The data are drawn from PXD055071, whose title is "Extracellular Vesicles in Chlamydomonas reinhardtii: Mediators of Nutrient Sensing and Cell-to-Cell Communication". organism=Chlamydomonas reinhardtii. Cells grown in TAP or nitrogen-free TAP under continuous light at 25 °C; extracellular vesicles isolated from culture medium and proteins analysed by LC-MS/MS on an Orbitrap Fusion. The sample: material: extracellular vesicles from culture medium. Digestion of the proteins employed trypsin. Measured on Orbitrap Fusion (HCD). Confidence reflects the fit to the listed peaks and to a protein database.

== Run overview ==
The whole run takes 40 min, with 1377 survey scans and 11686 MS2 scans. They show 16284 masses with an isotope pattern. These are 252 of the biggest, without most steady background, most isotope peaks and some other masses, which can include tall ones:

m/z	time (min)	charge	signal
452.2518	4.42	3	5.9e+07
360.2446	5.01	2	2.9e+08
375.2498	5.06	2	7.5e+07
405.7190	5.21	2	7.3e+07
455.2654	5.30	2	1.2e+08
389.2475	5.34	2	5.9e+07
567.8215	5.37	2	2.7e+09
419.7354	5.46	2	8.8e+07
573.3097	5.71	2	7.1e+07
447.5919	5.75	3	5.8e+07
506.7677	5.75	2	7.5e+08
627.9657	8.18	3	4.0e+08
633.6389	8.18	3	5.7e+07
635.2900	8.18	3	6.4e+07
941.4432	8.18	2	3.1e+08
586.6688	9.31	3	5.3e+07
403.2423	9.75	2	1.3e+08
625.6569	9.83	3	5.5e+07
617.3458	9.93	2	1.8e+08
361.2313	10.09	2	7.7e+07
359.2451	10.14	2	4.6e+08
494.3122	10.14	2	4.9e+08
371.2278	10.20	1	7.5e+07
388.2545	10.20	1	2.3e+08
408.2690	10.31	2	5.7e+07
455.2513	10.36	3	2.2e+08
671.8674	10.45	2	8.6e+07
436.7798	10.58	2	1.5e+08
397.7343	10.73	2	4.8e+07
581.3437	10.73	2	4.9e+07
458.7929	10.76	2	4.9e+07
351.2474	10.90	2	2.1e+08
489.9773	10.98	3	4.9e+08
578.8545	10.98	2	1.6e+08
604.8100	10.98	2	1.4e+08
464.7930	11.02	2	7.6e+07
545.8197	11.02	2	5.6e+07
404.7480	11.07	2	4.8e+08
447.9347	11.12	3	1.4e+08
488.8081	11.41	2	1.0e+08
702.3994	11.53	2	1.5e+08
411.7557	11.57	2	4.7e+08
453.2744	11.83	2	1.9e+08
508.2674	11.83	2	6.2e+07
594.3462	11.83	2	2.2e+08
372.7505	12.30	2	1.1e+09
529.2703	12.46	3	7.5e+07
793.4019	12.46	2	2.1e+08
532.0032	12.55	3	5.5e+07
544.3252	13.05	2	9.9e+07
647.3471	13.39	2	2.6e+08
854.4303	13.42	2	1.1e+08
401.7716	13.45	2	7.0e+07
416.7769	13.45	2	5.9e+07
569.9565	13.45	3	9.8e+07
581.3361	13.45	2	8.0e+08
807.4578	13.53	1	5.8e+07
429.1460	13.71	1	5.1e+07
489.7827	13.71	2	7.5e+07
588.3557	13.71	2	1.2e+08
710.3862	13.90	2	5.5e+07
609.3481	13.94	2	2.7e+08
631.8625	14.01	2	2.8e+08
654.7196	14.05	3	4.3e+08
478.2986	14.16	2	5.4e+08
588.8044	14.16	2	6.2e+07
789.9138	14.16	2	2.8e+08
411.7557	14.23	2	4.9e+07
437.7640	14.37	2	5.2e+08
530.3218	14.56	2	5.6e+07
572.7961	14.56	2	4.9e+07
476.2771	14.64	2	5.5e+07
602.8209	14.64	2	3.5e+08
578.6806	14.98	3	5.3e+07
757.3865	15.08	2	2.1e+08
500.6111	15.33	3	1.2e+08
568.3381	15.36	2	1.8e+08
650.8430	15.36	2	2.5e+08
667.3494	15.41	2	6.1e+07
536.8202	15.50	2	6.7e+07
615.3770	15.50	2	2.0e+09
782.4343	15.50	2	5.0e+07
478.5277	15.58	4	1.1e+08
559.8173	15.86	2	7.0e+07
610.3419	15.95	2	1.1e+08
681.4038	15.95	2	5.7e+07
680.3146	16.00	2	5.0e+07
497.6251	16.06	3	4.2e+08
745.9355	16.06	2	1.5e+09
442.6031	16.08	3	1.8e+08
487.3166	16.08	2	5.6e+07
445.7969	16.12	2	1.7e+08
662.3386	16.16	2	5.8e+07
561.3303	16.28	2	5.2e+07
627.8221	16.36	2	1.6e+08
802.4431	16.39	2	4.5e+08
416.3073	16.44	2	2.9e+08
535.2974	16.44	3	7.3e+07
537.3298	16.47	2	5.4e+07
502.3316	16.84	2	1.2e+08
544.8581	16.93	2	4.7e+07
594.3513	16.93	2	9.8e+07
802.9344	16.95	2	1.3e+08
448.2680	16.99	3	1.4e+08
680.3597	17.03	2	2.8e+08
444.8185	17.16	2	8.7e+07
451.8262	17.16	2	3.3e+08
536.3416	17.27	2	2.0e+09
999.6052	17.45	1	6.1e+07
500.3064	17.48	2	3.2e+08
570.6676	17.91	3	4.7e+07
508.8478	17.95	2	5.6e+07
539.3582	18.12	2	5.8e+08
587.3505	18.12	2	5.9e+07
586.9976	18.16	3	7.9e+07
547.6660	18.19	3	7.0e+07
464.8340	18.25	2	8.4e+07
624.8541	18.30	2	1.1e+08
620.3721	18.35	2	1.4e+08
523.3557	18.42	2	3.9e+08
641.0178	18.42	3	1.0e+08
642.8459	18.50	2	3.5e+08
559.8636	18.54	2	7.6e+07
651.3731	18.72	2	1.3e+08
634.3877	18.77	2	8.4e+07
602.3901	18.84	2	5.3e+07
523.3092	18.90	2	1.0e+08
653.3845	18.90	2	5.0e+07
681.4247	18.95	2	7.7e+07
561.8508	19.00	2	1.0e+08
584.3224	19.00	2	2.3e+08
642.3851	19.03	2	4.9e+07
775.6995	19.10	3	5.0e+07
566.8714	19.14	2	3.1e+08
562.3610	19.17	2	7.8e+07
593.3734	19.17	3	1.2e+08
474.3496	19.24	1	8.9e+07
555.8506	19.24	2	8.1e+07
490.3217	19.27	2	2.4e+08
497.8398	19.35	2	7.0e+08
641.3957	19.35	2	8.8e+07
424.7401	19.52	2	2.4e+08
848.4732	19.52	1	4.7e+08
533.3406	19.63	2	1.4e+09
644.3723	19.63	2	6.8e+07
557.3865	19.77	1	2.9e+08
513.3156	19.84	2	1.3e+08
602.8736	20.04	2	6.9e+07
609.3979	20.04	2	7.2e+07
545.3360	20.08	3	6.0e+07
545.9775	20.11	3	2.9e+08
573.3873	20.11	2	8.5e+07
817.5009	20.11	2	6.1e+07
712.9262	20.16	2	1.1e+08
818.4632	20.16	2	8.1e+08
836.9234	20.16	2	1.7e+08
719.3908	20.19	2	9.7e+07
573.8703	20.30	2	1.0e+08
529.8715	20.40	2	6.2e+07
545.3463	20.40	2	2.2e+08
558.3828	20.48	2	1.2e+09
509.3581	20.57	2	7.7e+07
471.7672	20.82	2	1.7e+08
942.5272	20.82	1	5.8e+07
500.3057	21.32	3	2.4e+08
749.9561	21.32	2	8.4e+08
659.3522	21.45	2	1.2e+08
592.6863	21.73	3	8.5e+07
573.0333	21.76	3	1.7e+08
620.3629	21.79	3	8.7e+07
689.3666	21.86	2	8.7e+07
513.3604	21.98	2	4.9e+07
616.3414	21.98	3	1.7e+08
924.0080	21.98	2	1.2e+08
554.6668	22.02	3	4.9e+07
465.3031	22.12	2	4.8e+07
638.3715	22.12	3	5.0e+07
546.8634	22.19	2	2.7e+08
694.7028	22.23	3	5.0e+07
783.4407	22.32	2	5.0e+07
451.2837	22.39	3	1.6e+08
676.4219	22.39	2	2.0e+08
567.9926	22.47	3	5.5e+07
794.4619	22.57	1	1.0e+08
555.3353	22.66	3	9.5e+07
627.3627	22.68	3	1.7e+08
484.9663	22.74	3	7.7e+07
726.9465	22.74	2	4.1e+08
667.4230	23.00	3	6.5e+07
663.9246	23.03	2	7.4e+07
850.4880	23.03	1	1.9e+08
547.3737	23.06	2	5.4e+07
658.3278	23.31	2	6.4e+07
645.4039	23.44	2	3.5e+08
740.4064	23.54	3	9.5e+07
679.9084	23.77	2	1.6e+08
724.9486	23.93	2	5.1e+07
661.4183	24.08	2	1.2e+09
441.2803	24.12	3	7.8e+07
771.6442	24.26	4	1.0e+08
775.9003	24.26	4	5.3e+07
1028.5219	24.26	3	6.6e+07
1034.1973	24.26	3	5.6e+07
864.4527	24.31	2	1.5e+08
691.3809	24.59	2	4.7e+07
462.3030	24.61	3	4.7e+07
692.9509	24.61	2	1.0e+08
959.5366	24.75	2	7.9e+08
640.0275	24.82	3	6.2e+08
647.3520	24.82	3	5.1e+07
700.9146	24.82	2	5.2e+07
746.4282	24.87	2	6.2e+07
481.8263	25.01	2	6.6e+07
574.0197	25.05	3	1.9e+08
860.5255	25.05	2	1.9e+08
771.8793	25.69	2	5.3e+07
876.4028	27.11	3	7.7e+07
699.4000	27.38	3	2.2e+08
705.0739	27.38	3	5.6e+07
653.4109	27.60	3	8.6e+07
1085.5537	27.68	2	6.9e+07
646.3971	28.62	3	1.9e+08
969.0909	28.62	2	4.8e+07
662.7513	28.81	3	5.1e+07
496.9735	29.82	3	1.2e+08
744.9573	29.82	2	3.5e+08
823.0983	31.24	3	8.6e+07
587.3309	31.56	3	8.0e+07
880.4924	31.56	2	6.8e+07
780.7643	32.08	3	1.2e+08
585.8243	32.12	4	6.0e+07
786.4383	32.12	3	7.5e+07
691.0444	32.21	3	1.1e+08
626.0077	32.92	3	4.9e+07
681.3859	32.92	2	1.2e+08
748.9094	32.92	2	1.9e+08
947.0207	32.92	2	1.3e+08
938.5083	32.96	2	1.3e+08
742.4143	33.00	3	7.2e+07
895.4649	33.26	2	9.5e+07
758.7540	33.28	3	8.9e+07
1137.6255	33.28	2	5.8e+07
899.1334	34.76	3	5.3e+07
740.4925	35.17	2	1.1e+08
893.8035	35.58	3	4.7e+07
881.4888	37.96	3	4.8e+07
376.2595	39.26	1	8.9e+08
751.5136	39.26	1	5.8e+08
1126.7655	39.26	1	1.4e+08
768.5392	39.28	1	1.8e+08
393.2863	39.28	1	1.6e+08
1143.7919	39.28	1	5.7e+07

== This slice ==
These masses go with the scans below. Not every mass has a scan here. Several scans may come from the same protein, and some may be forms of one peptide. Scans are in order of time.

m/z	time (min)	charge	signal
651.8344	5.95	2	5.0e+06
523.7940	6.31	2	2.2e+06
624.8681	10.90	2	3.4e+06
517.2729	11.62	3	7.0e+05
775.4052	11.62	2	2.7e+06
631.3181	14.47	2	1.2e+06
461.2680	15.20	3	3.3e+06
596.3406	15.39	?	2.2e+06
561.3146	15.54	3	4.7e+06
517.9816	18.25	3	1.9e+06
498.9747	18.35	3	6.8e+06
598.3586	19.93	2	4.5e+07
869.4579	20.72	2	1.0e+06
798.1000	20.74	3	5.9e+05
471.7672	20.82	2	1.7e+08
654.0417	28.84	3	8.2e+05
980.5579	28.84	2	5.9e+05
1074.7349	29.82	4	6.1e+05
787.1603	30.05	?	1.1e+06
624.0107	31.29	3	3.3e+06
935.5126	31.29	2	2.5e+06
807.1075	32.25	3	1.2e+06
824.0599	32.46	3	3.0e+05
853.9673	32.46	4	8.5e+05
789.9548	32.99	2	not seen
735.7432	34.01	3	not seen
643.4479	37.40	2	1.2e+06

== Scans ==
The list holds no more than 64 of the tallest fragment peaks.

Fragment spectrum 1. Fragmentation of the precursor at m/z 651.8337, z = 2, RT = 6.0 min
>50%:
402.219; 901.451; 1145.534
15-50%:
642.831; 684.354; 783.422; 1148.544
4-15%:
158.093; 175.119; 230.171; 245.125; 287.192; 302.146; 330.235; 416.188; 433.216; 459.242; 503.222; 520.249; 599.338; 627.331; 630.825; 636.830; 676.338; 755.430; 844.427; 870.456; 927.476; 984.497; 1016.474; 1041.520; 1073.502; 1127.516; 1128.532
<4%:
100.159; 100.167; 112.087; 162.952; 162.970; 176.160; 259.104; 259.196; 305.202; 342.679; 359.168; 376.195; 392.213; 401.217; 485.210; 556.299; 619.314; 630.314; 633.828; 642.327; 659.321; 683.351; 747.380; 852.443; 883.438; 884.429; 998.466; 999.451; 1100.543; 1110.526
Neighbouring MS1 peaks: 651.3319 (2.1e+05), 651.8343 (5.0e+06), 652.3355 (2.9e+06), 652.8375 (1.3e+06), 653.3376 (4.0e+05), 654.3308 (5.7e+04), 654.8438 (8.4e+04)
Call: (+229.16)-GDGPAGVSGGGSR [very strong]
Protein: RRM domain-containing protein (CHLRE_01g026450v5, A8HQ72)
Assignments: 175.119: y_1 | 376.195: y_4 | 433.216: y_5 | 520.249: y_6 | 619.314: y_7 | 676.338: y_8 | 747.380: y_9 | 844.427: y_10 | 901.451: y_11 | 1016.474: y_12 | 287.192: b_1 | 402.219: b_2 | 459.242: b_3 | 556.299: b_4 | 627.331: b_5 | 684.354: b_6 | 783.422: b_7 | 870.456: b_8 | 927.476: b_9 | 984.497: b_10 | 1041.520: b_11 | 158.093: y_1-NH3 | 245.125: y_2-NH3 | 302.146: y_3-NH3 | 359.168: y_4-NH3 | 416.188: y_5-NH3 | 503.222: y_6-NH3 | 883.438: y_11-H2O | 884.429: y_11-NH3 | 998.466: y_12-H2O | 999.451: y_12-NH3 | 852.443: b_8-H2O | 259.196: a_1 | 599.338: a_5 | 755.430: a_7 | 642.831: parent-H2O++ | 259.104: internal SGGG | 112.087: R-NH3 immonium | 230.171: tag ion

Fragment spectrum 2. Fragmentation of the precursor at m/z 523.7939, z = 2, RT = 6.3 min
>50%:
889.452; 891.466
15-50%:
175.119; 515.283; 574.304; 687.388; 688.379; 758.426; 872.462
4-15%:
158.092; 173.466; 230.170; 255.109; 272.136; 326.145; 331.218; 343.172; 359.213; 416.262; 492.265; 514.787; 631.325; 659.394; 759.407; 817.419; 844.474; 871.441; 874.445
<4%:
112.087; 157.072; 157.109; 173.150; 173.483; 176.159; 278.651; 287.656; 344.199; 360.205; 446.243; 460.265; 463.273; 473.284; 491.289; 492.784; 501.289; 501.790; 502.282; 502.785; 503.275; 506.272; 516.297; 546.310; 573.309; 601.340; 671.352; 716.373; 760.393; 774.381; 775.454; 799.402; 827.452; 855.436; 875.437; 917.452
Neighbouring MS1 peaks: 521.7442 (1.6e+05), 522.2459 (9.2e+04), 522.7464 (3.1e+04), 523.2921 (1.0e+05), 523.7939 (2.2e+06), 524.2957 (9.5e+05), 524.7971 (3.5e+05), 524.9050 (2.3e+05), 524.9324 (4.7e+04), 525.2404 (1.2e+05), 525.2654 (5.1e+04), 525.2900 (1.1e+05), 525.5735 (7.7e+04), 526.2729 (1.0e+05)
Call: (+229.16)-ESQLANR [very strong]
Protein: NAD(P)-binding domain-containing protein (CHLRE_06g269050v5, A0A2K3DN68)
Assignments: 175.119: y_1 | 473.284: y_4 | 601.340: y_5 | 688.379: y_6 | 359.213: b_1 | 446.243: b_2 | 574.304: b_3 | 687.388: b_4 | 758.426: b_5 | 872.462: b_6 | 157.109: y_1-H2O | 158.092: y_1-NH3 | 272.136: y_2-NH3 | 343.172: y_3-NH3 | 671.352: y_6-NH3 | 855.436: b_6-NH3 | 331.218: a_1 | 546.310: a_3 | 659.394: a_4 | 844.474: a_6 | 514.787: parent-H2O++ | 515.283: parent-NH3++ | 112.087: R-NH3 immonium | 230.170: tag ion

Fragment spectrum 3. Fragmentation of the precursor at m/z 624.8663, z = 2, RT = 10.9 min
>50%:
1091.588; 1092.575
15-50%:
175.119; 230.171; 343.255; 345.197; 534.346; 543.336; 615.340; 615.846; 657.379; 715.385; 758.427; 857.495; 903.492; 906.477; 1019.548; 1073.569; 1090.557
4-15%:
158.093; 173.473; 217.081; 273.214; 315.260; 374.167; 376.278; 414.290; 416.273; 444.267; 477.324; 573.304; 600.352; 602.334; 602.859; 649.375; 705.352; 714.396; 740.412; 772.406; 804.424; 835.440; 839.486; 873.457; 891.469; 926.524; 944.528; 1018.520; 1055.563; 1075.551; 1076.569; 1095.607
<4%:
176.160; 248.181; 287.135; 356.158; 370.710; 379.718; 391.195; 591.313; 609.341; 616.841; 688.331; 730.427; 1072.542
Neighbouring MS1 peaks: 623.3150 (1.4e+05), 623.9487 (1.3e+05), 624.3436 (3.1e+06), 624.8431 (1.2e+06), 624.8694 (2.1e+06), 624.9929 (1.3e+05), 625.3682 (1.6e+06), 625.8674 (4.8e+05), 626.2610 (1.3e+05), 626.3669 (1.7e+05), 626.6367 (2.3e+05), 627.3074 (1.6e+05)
Call: (+229.16)-IAGEDGTK(+229.16) [very strong]
Protein: Uncharacterized protein (CHLRE_06g304350v5, A8IN92)
Assignments: 376.278: y_1 | 477.324: y_2 | 534.346: y_3 | 649.375: y_4 | 835.440: y_6 | 906.477: y_7 | 343.255: b_1 | 414.290: b_2 | 600.352: b_4 | 715.385: b_5 | 772.406: b_6 | 873.457: b_7 | 315.260: a_1 | 230.171: tag ion
Looks chimeric with: (+229.16)-DVVNTVSER, charge 2, m/z 624.34; its peaks: 175.119: y_1 | 391.195: y_3 | 444.267: b_2 | 543.336: b_3 | 591.313: y_5 | 657.379: b_4 | 705.352: y_6 | 758.427: b_5 | 804.424: y_7 | 857.495: b_6 | 903.492: y_8 | 944.528: b_7 | 1073.569: b_8

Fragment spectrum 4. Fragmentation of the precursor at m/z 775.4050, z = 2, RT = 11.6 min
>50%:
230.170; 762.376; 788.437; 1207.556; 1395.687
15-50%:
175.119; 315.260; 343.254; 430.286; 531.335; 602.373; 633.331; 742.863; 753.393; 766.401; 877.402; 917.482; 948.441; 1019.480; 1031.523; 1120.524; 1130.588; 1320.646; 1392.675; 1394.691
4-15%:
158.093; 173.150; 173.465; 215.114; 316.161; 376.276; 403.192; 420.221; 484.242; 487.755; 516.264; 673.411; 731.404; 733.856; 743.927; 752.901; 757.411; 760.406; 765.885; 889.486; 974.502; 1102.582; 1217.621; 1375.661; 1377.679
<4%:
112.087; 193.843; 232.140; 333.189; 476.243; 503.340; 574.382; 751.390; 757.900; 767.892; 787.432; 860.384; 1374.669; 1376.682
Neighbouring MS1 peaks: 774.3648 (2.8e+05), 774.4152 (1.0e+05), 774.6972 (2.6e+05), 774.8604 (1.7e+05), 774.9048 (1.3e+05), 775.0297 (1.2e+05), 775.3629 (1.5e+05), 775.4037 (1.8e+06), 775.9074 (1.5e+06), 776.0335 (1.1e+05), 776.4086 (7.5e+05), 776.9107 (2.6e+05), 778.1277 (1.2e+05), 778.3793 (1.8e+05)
Call: (+229.16)-LSTAADEGGVSTGR [very strong]
Protein: Uncharacterized protein (CHLRE_08g361850v5, A0A2K3DGL4)
Assignments: 175.119: y_1 | 232.140: y_2 | 333.189: y_3 | 420.221: y_4 | 633.331: y_7 | 762.376: y_8 | 877.402: y_9 | 948.441: y_10 | 1019.480: y_11 | 1120.524: y_12 | 1207.556: y_13 | 343.254: b_1 | 430.286: b_2 | 531.335: b_3 | 602.373: b_4 | 673.411: b_5 | 788.437: b_6 | 917.482: b_7 | 974.502: b_8 | 1031.523: b_9 | 1130.588: b_10 | 1217.621: b_11 | 158.093: y_1-NH3 | 215.114: y_2-NH3 | 316.161: y_3-NH3 | 403.192: y_4-NH3 | 860.384: y_9-NH3 | 315.260: a_1 | 503.340: a_3 | 889.486: a_7 | 766.401: parent-H2O++ | 112.087: R-NH3 immonium | 230.170: tag ion

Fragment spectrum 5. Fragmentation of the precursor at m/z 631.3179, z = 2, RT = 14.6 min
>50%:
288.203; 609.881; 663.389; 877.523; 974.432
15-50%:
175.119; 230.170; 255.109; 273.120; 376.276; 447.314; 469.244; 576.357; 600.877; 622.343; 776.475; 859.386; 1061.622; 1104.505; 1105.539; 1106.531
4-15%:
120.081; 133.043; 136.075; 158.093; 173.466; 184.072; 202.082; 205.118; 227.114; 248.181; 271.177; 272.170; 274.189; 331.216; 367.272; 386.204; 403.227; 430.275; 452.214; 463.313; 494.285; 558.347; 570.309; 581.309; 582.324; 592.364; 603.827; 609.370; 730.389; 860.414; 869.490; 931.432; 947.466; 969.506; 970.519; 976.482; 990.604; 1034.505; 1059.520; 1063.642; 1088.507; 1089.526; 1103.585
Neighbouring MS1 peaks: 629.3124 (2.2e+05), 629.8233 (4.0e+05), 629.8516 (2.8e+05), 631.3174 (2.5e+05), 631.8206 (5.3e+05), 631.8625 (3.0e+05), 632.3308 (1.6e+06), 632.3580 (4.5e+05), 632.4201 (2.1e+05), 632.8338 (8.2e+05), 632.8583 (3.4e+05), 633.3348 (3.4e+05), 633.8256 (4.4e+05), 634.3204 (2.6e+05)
Call: (+229.16)-TYSYDDLR [moderate]
Protein: Uncharacterized protein (CHLRE_12g532050v5, A0A2K3D4W4), if the peptide is right
Assignments: 175.119: y_1 | 288.203: y_2 | 403.227: y_3 | 931.432: y_7 | 331.216: b_1 | 494.285: b_2 | 581.309: b_3 | 974.432: b_6 | 158.093: y_1-NH3 | 271.177: y_2-NH3 | 386.204: y_3-NH3 | 136.075: Y immonium | 230.170: tag ion

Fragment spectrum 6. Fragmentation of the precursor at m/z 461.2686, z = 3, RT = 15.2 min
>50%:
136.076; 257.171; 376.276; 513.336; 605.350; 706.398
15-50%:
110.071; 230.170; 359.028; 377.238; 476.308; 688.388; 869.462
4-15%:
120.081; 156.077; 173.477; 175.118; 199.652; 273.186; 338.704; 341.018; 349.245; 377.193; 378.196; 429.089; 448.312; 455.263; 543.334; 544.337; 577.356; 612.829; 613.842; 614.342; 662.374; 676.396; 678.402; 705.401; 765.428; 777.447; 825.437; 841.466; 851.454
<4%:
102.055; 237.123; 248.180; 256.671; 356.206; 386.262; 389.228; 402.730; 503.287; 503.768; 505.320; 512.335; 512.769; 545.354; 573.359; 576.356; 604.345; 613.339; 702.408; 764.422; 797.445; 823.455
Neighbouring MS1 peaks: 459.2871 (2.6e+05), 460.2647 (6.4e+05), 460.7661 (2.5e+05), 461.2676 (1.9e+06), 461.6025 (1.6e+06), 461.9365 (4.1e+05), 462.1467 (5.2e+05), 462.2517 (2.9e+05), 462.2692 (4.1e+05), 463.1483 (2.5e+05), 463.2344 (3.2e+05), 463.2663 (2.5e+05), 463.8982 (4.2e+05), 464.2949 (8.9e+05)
Call: (+229.16)-FVETYHK(+229.16) [very strong]
Protein: Fructose-1,6-bisphosphatase class II (A0A499Q5H8)
Assignments: 376.276: y_1 | 513.336: y_2 | 257.171: y_2++ | 676.396: y_3 | 338.704: y_3++ | 777.447: y_4 | 389.228: y_4++ | 503.287: y_6++ | 377.238: b_1 | 476.308: b_2 | 605.350: b_3 | 706.398: b_4 | 869.462: b_5 | 503.768: b_6++ | 688.388: b_4-H2O | 851.454: b_5-H2O | 349.245: a_1 | 448.312: a_2 | 577.356: a_3 | 678.402: a_4 | 841.466: a_5 | 455.263: parent-H2O+++ | 102.055: E immonium | 110.071: H immonium | 120.081: F immonium | 136.076: Y immonium | 230.170: tag ion

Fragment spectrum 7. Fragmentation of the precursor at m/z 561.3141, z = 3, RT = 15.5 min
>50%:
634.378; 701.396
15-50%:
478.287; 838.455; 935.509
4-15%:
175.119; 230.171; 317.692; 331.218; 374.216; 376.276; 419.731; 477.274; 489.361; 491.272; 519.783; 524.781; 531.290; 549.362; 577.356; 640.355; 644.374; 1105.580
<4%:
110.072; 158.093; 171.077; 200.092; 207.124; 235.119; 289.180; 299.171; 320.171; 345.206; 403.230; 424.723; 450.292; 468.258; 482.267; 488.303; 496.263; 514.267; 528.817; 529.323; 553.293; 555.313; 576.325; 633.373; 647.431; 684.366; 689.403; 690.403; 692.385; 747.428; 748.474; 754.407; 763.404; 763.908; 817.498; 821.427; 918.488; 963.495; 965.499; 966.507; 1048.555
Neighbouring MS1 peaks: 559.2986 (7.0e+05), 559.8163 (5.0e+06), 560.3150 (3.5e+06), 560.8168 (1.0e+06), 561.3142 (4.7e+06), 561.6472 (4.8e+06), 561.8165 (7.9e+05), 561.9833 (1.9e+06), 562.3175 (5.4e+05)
Call: (+229.16)-TFVGP(+15.99)PHGIQVER [strong]
Protein: Ribulose bisphosphate carboxylase large chain (rbcL, P00877)
Assignments: 175.119: y_1 | 403.230: y_3 | 531.290: y_4 | 644.374: y_5 | 701.396: y_6 | 838.455: y_7 | 419.731: y_7++ | 935.509: y_8 | 468.258: y_8++ | 1048.555: y_9 | 524.781: y_9++ | 1105.580: y_10 | 553.293: y_10++ | 331.218: b_1 | 478.287: b_2 | 577.356: b_3 | 634.378: b_4 | 747.428: b_5 | 491.272: b_7++ | 519.783: b_8++ | 576.325: b_9++ | 640.355: b_10++ | 754.407: b_12++ | 158.093: y_1-NH3 | 514.267: y_4-NH3 | 684.366: y_6-NH3 | 821.427: y_7-NH3 | 918.488: y_8-NH3 | 482.267: b_7-H2O++ | 450.292: a_2 | 549.362: a_3 | 555.313: parent-H2O+++ | 171.077: internal GP(+15.99) | 207.124: internal PH-CO | 235.119: internal PH | 299.171: internal GIQ | 110.072: H immonium | 230.171: tag ion

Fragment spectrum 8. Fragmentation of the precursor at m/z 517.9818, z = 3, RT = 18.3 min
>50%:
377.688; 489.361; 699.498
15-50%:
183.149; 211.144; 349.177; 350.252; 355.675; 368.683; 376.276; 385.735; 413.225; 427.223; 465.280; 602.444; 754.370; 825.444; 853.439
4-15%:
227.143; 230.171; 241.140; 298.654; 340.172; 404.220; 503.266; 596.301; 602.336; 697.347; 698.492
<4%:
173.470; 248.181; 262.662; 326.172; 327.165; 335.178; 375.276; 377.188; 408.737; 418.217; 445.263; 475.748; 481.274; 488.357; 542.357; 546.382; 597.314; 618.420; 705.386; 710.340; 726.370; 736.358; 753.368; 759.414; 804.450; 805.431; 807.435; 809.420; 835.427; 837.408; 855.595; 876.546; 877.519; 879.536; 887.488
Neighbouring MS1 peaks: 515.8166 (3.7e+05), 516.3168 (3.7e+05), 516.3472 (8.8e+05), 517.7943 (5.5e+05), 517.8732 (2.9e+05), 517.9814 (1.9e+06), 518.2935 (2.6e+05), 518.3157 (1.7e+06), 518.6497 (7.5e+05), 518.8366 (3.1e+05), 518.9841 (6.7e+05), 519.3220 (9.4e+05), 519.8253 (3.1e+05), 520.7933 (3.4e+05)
Call: (+229.16)-GH(+57.02)DTGVPLLK(+229.16) [moderate]
Protein: Uncharacterized protein (CHLRE_08g368850v5, A8J460), if the peptide is right
Assignments: 376.276: y_1 | 489.361: y_2 | 602.444: y_3 | 699.498: y_4 | 350.252: y_4++ | 855.595: y_6 | 481.274: b_2 | 241.140: b_2++ | 596.301: b_3 | 298.654: b_3++ | 697.347: b_4 | 349.177: b_4++ | 754.370: b_5 | 377.688: b_5++ | 853.439: b_6 | 427.223: b_6++ | 475.748: b_7++ | 340.172: b_4-H2O++ | 736.358: b_5-H2O | 368.683: b_5-H2O++ | 835.427: b_6-H2O | 418.217: b_6-H2O++ | 726.370: a_5 | 825.444: a_6 | 183.149: internal PL-CO | 211.144: internal PL | 230.171: tag ion

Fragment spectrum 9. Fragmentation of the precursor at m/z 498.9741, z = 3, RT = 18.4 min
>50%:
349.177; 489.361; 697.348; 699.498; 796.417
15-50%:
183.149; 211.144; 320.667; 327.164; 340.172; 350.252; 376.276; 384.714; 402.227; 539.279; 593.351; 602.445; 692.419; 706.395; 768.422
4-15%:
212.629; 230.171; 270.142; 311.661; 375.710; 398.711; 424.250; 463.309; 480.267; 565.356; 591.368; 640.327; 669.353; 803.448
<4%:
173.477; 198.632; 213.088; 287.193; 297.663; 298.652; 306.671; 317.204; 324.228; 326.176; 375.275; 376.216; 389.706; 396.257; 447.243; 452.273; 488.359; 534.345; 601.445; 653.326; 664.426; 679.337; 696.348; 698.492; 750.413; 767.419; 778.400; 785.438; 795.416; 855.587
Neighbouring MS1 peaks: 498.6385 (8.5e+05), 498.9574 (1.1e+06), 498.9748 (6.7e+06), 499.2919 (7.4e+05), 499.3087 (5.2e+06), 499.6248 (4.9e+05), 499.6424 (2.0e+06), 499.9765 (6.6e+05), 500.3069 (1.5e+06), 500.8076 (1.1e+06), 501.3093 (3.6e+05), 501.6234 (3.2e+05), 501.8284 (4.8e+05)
Call: (+229.16)-GHDTGVPLLK(+229.16) [very strong]
Protein: Uncharacterized protein (CHLRE_08g368850v5, A8J460)
Assignments: 376.276: y_1 | 489.361: y_2 | 602.445: y_3 | 699.498: y_4 | 350.252: y_4++ | 855.587: y_6 | 287.193: b_1 | 424.250: b_2 | 212.629: b_2++ | 539.279: b_3 | 270.142: b_3++ | 640.327: b_4 | 320.667: b_4++ | 697.348: b_5 | 349.177: b_5++ | 796.417: b_6 | 398.711: b_6++ | 447.243: b_7++ | 311.661: b_4-H2O++ | 679.337: b_5-H2O | 340.172: b_5-H2O++ | 778.400: b_6-H2O | 389.706: b_6-H2O++ | 396.257: a_2 | 669.353: a_5 | 768.422: a_6 | 183.149: internal PL-CO | 211.144: internal PL | 324.228: internal PLL | 230.171: tag ion

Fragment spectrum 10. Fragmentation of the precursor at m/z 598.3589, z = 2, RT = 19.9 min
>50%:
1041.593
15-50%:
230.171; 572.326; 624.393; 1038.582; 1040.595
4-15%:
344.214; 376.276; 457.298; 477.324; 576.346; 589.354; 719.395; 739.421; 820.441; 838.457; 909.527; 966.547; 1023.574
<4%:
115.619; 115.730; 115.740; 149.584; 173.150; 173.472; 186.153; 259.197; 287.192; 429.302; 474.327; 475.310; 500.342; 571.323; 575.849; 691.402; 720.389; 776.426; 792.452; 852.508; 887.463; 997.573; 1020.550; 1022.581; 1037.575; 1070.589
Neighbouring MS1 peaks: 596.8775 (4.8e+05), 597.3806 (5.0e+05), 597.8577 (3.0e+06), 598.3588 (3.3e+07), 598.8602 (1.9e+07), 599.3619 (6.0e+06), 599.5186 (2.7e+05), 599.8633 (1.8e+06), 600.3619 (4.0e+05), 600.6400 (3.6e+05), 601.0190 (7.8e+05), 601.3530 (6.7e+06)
Call: (+229.16)-GGLDFTK(+229.16) [very strong]
Protein: Ribulose bisphosphate carboxylase large chain (rbcL, P00877)
Assignments: 376.276: y_1 | 477.324: y_2 | 624.393: y_3 | 739.421: y_4 | 852.508: y_5 | 909.527: y_6 | 287.192: b_1 | 344.214: b_2 | 457.298: b_3 | 572.326: b_4 | 719.395: b_5 | 820.441: b_6 | 259.197: a_1 | 429.302: a_3 | 691.402: a_5 | 792.452: a_6 | 589.354: parent-H2O++ | 230.171: tag ion

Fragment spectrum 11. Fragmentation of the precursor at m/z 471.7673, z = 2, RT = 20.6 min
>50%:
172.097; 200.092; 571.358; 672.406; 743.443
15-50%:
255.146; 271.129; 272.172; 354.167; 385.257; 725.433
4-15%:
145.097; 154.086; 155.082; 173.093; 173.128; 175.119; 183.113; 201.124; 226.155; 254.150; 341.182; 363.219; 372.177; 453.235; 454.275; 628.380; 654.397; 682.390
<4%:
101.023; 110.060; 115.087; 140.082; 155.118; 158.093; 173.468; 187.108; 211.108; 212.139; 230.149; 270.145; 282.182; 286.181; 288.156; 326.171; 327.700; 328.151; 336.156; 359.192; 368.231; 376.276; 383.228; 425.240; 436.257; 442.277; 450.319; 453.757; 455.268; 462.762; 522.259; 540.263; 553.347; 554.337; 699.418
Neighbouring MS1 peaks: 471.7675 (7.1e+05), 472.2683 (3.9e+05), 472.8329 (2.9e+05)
Call: no confident match

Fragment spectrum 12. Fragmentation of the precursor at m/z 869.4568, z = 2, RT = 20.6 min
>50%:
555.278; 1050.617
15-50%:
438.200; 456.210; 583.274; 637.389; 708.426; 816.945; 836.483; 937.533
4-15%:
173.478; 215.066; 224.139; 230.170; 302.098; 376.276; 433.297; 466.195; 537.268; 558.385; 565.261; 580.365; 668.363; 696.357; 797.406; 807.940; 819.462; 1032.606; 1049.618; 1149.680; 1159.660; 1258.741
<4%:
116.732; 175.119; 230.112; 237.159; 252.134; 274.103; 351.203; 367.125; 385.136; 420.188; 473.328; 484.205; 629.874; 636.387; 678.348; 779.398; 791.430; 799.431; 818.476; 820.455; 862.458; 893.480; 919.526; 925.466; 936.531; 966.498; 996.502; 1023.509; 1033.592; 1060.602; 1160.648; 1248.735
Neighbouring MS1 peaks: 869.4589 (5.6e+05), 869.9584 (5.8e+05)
Call: unknown

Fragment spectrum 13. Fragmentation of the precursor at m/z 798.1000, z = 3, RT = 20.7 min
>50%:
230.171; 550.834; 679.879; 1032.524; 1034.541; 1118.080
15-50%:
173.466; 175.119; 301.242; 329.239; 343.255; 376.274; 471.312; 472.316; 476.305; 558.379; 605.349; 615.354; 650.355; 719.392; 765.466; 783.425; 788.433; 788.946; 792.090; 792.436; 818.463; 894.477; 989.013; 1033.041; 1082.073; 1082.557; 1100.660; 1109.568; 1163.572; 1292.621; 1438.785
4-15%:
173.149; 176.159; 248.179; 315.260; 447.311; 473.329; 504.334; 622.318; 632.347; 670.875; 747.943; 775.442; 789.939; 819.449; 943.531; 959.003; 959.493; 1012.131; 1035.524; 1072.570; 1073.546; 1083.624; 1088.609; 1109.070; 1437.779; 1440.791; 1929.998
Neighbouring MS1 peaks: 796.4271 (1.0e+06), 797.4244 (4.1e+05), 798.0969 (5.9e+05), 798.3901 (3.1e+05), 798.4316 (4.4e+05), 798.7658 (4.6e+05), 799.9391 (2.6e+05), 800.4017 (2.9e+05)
Call: (+229.16)-VFEGGVTDEEPTK(+229.16)EQLR [very strong]
Protein: leucine--tRNA ligase (CHLRE_13g578451v5, A0A2K3D070)
Assignments: 175.119: y_1 | 1100.660: y_7 | 550.834: y_7++ | 615.354: y_8++ | 679.879: y_9++ | 894.477: y_14++ | 959.003: y_15++ | 1032.524: y_16++ | 329.239: b_1 | 476.305: b_2 | 605.349: b_3 | 719.392: b_5 | 818.463: b_6 | 1034.541: b_8 | 1163.572: b_9 | 1292.621: b_10 | 989.013: b_14++ | 1109.568: b_16++ | 1083.624: y_7-NH3 | 670.875: y_9-H2O++ | 301.242: a_1 | 792.090: parent-H2O+++ | 230.171: tag ion

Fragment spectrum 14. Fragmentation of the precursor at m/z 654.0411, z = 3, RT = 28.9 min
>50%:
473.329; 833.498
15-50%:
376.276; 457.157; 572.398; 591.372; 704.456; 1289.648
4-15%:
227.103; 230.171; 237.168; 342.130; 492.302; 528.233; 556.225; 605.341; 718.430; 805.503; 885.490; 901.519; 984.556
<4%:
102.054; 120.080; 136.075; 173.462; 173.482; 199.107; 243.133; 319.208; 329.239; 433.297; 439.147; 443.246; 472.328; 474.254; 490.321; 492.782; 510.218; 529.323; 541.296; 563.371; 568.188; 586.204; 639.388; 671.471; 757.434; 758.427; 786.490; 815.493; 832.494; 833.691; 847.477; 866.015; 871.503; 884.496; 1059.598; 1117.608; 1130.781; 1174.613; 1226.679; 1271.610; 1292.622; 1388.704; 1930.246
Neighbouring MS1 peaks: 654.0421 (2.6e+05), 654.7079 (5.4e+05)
Call: (+229.16)-VYVLEPEDDVVPK(+229.16) [very strong]
Protein: Chloroplast nucleosome assembly protein-like (cnapl, A2BCY1)
Assignments: 376.276: y_1 | 473.329: y_2 | 237.168: y_2++ | 572.398: y_3 | 671.471: y_4 | 786.490: y_5 | 901.519: y_6 | 329.239: b_1 | 492.302: b_2 | 591.372: b_3 | 704.456: b_4 | 833.498: b_5 | 1059.598: b_7 | 1174.613: b_8 | 1289.648: b_9 | 1388.704: b_10 | 884.496: y_6-NH3 | 815.493: b_5-H2O | 563.371: a_3 | 805.503: a_5 | 199.107: internal EP-CO | 227.103: internal EP | 243.133: internal LE | 342.130: internal PED | 457.157: internal PEDD | 556.225: internal PEDDV | 102.054: E immonium | 136.075: Y immonium | 230.171: tag ion

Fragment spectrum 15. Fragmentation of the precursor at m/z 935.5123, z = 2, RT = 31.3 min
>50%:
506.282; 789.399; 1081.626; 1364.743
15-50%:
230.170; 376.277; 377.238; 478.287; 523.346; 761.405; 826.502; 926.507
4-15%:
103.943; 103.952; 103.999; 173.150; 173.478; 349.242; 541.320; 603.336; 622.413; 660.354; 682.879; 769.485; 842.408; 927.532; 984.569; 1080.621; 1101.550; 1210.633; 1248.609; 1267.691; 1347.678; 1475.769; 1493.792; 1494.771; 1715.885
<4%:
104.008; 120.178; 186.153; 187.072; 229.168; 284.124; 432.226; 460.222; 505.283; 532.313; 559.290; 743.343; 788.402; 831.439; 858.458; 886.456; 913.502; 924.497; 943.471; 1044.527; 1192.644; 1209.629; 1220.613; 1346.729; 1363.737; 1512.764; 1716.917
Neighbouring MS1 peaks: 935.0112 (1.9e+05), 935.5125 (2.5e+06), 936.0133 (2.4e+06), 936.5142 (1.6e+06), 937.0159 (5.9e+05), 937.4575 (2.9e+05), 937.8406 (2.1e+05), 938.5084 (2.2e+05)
Call: (+229.16)-FEPGEPGTGFVFK(+229.16) [very strong]
Protein: Elongation factor G, chloroplastic (CHLRE_02g076250v5, A0A2K3E076)
Assignments: 376.277: y_1 | 523.346: y_2 | 622.413: y_3 | 769.485: y_4 | 826.502: y_5 | 984.569: y_7 | 1081.626: y_8 | 541.320: y_8++ | 1267.691: y_10 | 1364.743: y_11 | 682.879: y_11++ | 1493.792: y_12 | 377.238: b_1 | 506.282: b_2 | 603.336: b_3 | 660.354: b_4 | 789.399: b_5 | 886.456: b_6 | 943.471: b_7 | 1044.527: b_8 | 1101.550: b_9 | 1248.609: b_10 | 1347.678: b_11 | 1494.771: b_12 | 532.313: y_8-H2O++ | 1192.644: y_9-H2O | 1346.729: y_11-H2O | 1475.769: y_12-H2O | 349.242: a_1 | 478.287: a_2 | 761.405: a_5 | 858.458: a_6 | 1220.613: a_10 | 926.507: parent-H2O++ | 187.072: internal GE | 284.124: internal EPG | 460.222: internal PGTGF | 559.290: internal PGTGFV | 230.170: tag ion

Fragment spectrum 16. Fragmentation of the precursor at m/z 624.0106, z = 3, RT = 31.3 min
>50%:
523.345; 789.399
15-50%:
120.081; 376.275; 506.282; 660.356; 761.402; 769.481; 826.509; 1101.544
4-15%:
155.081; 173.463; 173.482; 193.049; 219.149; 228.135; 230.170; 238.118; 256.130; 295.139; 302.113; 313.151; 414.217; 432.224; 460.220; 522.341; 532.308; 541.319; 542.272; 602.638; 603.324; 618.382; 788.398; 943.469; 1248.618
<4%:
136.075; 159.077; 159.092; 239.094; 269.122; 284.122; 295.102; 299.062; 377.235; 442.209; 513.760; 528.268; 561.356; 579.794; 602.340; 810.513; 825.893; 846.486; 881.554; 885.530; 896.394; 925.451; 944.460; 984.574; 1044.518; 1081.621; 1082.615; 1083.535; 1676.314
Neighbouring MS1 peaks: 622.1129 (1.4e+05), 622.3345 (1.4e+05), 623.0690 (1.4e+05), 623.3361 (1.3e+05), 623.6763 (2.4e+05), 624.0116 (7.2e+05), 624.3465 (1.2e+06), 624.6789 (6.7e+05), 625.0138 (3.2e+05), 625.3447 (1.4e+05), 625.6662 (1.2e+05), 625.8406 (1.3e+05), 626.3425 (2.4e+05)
The same neutral mass as scan 15, at another charge and at about the same time. Shared peaks include that scan's b_10, y_1, y_2, y_4, y_5, y_7, y_8 and y_8++.
Call: (+229.16)-FEPGEPGTGFVFK(+229.16) [very strong]
Protein: Elongation factor G, chloroplastic (CHLRE_02g076250v5, A0A2K3E076)
Assignments: 376.275: y_1 | 523.345: y_2 | 769.481: y_4 | 826.509: y_5 | 984.574: y_7 | 1081.621: y_8 | 541.319: y_8++ | 377.235: b_1 | 506.282: b_2 | 603.324: b_3 | 660.356: b_4 | 789.399: b_5 | 943.469: b_7 | 1044.518: b_8 | 1101.544: b_9 | 1248.618: b_10 | 532.308: y_8-H2O++ | 925.451: b_7-H2O | 1083.535: b_9-H2O | 761.402: a_5 | 155.081: internal PG | 159.077: internal GT | 238.118: internal PGT-H2O | 256.130: internal PGT | 284.122: internal EPG | 313.151: internal PGTG | 460.220: internal PGTGF | 120.081: F immonium | 230.170: tag ion | 1082.615: y_8 isotope

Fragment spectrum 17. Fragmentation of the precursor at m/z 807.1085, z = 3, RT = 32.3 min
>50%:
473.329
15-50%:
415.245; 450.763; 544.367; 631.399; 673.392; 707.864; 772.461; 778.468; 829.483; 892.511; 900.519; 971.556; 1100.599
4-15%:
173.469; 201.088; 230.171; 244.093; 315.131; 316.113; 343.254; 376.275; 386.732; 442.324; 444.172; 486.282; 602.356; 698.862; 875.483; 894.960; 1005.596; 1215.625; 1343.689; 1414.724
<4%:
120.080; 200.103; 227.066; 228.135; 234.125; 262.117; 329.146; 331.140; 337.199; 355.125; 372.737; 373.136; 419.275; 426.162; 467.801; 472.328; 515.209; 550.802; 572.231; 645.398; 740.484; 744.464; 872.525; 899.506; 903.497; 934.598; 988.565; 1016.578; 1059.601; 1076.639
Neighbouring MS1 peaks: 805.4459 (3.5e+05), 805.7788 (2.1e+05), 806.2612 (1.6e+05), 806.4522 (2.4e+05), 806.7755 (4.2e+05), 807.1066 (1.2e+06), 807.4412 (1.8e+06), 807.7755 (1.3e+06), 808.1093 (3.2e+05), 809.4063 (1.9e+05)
Call: (+229.16)-IVC(+57.02)AVGAAEDQALNFSAPK(+229.16) [very strong]
Protein: NAD(P)-binding domain-containing protein (CHLRE_06g269050v5, A0A2K3DN68)
Assignments: 376.275: y_1 | 473.329: y_2 | 544.367: y_3 | 631.399: y_4 | 778.468: y_5 | 892.511: y_6 | 1005.596: y_7 | 1076.639: y_8 | 343.254: b_1 | 442.324: b_2 | 602.356: b_3 | 673.392: b_4 | 772.461: b_5 | 829.483: b_6 | 900.519: b_7 | 971.556: b_8 | 1100.599: b_9 | 1215.625: b_10 | 1343.689: b_11 | 1414.724: b_12 | 875.483: y_6-NH3 | 988.565: y_7-NH3 | 1059.601: y_8-NH3 | 645.398: a_4 | 744.464: a_5 | 872.525: a_7 | 200.103: internal QA | 201.088: internal AE | 228.135: internal LN | 234.125: internal NF-CO | 244.093: internal DQ | 262.117: internal NF | 315.131: internal DQA | 316.113: internal AED | 329.146: internal GAAE | 355.125: internal EDQ-H2O | 373.136: internal EDQ | 444.172: internal AEDQ | 120.080: F immonium | 230.171: tag ion

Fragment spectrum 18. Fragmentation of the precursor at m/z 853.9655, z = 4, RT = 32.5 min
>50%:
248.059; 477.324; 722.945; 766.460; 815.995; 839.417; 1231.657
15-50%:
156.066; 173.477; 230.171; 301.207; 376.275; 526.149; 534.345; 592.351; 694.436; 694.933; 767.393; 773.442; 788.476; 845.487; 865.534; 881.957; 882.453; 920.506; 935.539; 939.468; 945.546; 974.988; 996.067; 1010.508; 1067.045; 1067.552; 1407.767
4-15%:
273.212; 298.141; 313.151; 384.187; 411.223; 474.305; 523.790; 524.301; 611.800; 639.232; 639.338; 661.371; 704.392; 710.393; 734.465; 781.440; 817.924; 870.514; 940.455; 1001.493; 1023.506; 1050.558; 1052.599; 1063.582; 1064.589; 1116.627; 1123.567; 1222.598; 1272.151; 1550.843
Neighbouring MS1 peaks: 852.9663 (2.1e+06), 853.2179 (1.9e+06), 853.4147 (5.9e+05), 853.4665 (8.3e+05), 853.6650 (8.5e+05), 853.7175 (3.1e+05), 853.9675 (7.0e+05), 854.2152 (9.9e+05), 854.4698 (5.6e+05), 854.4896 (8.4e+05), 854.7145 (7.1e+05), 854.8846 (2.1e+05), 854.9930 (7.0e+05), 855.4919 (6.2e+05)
Call: (+229.16)-DFFAEPSQASLTC(+57.02)VVSGPVTIK(+229.16)DEK(+229.16) [very strong]
Protein: Uncharacterized protein (CHLRE_08g361850v5, A0A2K3DGL4)
Assignments: 376.275: y_1 | 694.436: y_8++ | 722.945: y_9++ | 766.460: y_10++ | 815.995: y_11++ | 865.534: y_12++ | 945.546: y_13++ | 996.067: y_14++ | 1052.599: y_15++ | 639.338: b_3 | 839.417: b_5 | 1023.506: b_7 | 1222.598: b_9 | 298.141: internal AEP | 313.151: internal PSQ | 384.187: internal PSQA | 230.171: tag ion | 694.933: y_8++ isotope

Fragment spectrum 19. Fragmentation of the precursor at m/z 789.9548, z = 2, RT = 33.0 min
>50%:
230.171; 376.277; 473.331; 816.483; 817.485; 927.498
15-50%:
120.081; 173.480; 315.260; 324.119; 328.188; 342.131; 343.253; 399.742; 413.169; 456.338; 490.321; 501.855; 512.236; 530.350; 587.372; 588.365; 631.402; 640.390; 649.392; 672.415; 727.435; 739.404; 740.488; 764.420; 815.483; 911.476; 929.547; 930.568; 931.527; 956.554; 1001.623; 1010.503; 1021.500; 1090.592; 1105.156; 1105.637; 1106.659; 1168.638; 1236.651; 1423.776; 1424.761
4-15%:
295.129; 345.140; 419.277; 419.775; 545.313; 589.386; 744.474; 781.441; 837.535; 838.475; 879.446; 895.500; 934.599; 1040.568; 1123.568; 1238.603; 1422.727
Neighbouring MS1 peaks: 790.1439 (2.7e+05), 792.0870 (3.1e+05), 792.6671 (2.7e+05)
Call: (+229.16)-ILLMDDLC(+57.02)K(+229.16) [very strong]
Protein: Fructose-1,6-bisphosphatase class II (A0A499Q5H8)
Assignments: 376.277: y_1 | 649.392: y_3 | 764.420: y_4 | 879.446: y_5 | 1123.568: y_7 | 1236.651: y_8 | 343.253: b_1 | 456.338: b_2 | 815.483: b_5 | 315.260: a_1 | 781.441: parent-NH3++ | 230.171: tag ion

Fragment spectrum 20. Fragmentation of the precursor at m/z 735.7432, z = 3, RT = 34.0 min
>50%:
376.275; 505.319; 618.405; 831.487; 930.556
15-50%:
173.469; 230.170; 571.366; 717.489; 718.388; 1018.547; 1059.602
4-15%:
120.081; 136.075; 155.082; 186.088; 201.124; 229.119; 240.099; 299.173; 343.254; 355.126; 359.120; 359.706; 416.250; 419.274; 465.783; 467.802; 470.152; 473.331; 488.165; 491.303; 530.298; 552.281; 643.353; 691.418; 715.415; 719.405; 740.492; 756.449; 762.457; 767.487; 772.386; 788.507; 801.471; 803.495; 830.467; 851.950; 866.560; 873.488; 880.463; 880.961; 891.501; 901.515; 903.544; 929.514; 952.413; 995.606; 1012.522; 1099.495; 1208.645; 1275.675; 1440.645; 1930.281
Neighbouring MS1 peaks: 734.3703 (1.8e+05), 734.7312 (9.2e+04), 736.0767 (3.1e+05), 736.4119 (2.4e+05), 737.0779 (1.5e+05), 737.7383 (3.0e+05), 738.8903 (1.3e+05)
Call: (+229.16)-LIDM(+15.99)IVEQDDAVLEK(+229.16) [very strong]
Protein: Elongation factor G, chloroplastic (CHLRE_02g076250v5, A0A2K3E076)
Assignments: 376.275: y_1 | 505.319: y_2 | 618.405: y_3 | 788.507: y_5 | 903.544: y_6 | 1018.547: y_7 | 1275.675: y_9 | 343.254: b_1 | 571.366: b_3 | 718.388: b_4 | 831.487: b_5 | 930.556: b_6 | 1059.602: b_7 | 767.487: b_5-CH4SO | 866.560: b_6-CH4SO | 995.606: b_7-CH4SO | 803.495: a_5 | 201.124: internal ID-CO | 229.119: internal ID | 359.120: internal QDD | 488.165: internal EQDD | 230.170: tag ion

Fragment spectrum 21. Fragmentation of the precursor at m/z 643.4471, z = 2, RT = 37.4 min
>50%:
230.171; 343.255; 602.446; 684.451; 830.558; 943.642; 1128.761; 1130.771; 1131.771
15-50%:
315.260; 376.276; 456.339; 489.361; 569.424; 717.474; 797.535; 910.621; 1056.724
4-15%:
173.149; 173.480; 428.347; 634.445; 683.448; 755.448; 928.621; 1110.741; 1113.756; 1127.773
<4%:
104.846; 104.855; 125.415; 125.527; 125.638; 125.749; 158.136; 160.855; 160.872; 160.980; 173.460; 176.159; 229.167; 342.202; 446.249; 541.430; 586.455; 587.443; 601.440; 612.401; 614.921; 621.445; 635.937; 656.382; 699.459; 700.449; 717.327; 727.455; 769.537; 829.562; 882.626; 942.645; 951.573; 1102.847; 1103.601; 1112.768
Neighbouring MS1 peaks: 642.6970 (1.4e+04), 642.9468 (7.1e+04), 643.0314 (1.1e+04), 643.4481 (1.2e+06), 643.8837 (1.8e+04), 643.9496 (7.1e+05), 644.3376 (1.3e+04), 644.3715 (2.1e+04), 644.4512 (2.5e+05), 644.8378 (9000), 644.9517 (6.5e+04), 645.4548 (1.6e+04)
Call: (+229.16)-IILDLLK(+229.16) [very strong]
Protein: Alpha-amylase (CHLRE_08g362450v5, A0A2K3DGK5)
Assignments: 376.276: y_1 | 489.361: y_2 | 602.446: y_3 | 717.474: y_4 | 830.558: y_5 | 943.642: y_6 | 343.255: b_1 | 456.339: b_2 | 569.424: b_3 | 684.451: b_4 | 797.535: b_5 | 910.621: b_6 | 699.459: y_4-H2O | 700.449: y_4-NH3 | 315.260: a_1 | 428.347: a_2 | 541.430: a_3 | 769.537: a_5 | 882.626: a_6 | 634.445: parent-H2O++ | 342.202: internal ILD | 230.171: tag ion

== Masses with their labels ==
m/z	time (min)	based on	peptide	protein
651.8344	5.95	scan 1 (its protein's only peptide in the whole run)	(+229.16)-GDGPAGVSGGGSR	RRM domain-containing protein (A8HQ72) (rests on one peptide)
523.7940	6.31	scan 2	(+229.16)-ESQLANR	NAD(P)-binding domain-containing protein (A0A2K3DN68)
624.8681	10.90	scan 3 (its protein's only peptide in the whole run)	(+229.16)-IAGEDGTK(+229.16)	Uncharacterized protein (A8IN92) (rests on one peptide)
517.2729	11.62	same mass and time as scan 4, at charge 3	(+229.16)-LSTAADEGGVSTGR	Uncharacterized protein (A0A2K3DGL4)
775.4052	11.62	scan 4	(+229.16)-LSTAADEGGVSTGR	Uncharacterized protein (A0A2K3DGL4)
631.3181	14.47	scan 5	(+229.16)-TYSYDDLR (uncertain)	Uncharacterized protein (A0A2K3D4W4), if the peptide is right
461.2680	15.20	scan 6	(+229.16)-FVETYHK(+229.16)	Fructose-1,6-bisphosphatase class II (A0A499Q5H8)
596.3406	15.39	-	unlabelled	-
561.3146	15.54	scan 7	(+229.16)-TFVGP(+15.99)PHGIQVER	rbcL
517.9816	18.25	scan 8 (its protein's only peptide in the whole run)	(+229.16)-GH(+57.02)DTGVPLLK(+229.16) (uncertain)	Uncharacterized protein (A8J460), if the peptide is right (rests on one peptide)
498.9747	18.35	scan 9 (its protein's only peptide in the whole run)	(+229.16)-GHDTGVPLLK(+229.16)	Uncharacterized protein (A8J460) (rests on one peptide)
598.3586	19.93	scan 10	(+229.16)-GGLDFTK(+229.16)	rbcL
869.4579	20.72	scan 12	unlabelled	-
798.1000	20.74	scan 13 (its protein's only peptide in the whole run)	(+229.16)-VFEGGVTDEEPTK(+229.16)EQLR	leucine--tRNA ligase (A0A2K3D070) (rests on one peptide)
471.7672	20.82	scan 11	unlabelled	-
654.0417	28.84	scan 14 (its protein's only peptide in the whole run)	(+229.16)-VYVLEPEDDVVPK(+229.16)	cnapl (rests on one peptide)
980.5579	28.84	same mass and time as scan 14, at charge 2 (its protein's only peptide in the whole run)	(+229.16)-VYVLEPEDDVVPK(+229.16)	cnapl (rests on one peptide)
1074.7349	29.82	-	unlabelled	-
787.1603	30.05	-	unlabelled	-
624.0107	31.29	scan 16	(+229.16)-FEPGEPGTGFVFK(+229.16)	Elongation factor G, chloroplastic (A0A2K3E076)
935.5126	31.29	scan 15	(+229.16)-FEPGEPGTGFVFK(+229.16)	Elongation factor G, chloroplastic (A0A2K3E076)
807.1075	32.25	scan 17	(+229.16)-IVC(+57.02)AVGAAEDQALNFSAPK(+229.16)	NAD(P)-binding domain-containing protein (A0A2K3DN68)
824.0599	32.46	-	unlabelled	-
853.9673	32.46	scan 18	(+229.16)-DFFAEPSQASLTC(+57.02)VVSGPVTIK(+229.16)DEK(+229.16)	Uncharacterized protein (A0A2K3DGL4)
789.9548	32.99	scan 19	(+229.16)-ILLMDDLC(+57.02)K(+229.16)	Fructose-1,6-bisphosphatase class II (A0A499Q5H8)
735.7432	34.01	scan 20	(+229.16)-LIDM(+15.99)IVEQDDAVLEK(+229.16)	Elongation factor G, chloroplastic (A0A2K3E076)
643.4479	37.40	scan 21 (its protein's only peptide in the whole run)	(+229.16)-IILDLLK(+229.16)	Alpha-amylase (A0A2K3DGK5) (rests on one peptide)

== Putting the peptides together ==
- Scans 2 and 17: 2 peptides of NAD(P)-binding domain-containing protein (CHLRE_06g269050v5, A0A2K3DN68). These scans cover residues 175-193 and 342-348 of its 898 residues.
- Scans 4 and 18: 2 peptides of Uncharacterized protein (CHLRE_08g361850v5, A0A2K3DGL4). These scans cover residues 117-141 and 188-201 of its 244 residues.
- Scans 6 and 19: 2 peptides of Fructose-1,6-bisphosphatase class II (A0A499Q5H8). These scans cover residues 332-340 and 383-389 of its 444 residues.
- Scans 7 and 10: 2 peptides of Ribulose bisphosphate carboxylase large chain (rbcL, P00877). These scans cover residues 147-159 and 195-201 of its 475 residues.
- Scans 15, 16 and 20: 2 peptides of Elongation factor G, chloroplastic (CHLRE_02g076250v5, A0A2K3E076). These scans cover residues 293-307 and 592-604 of its 776 residues.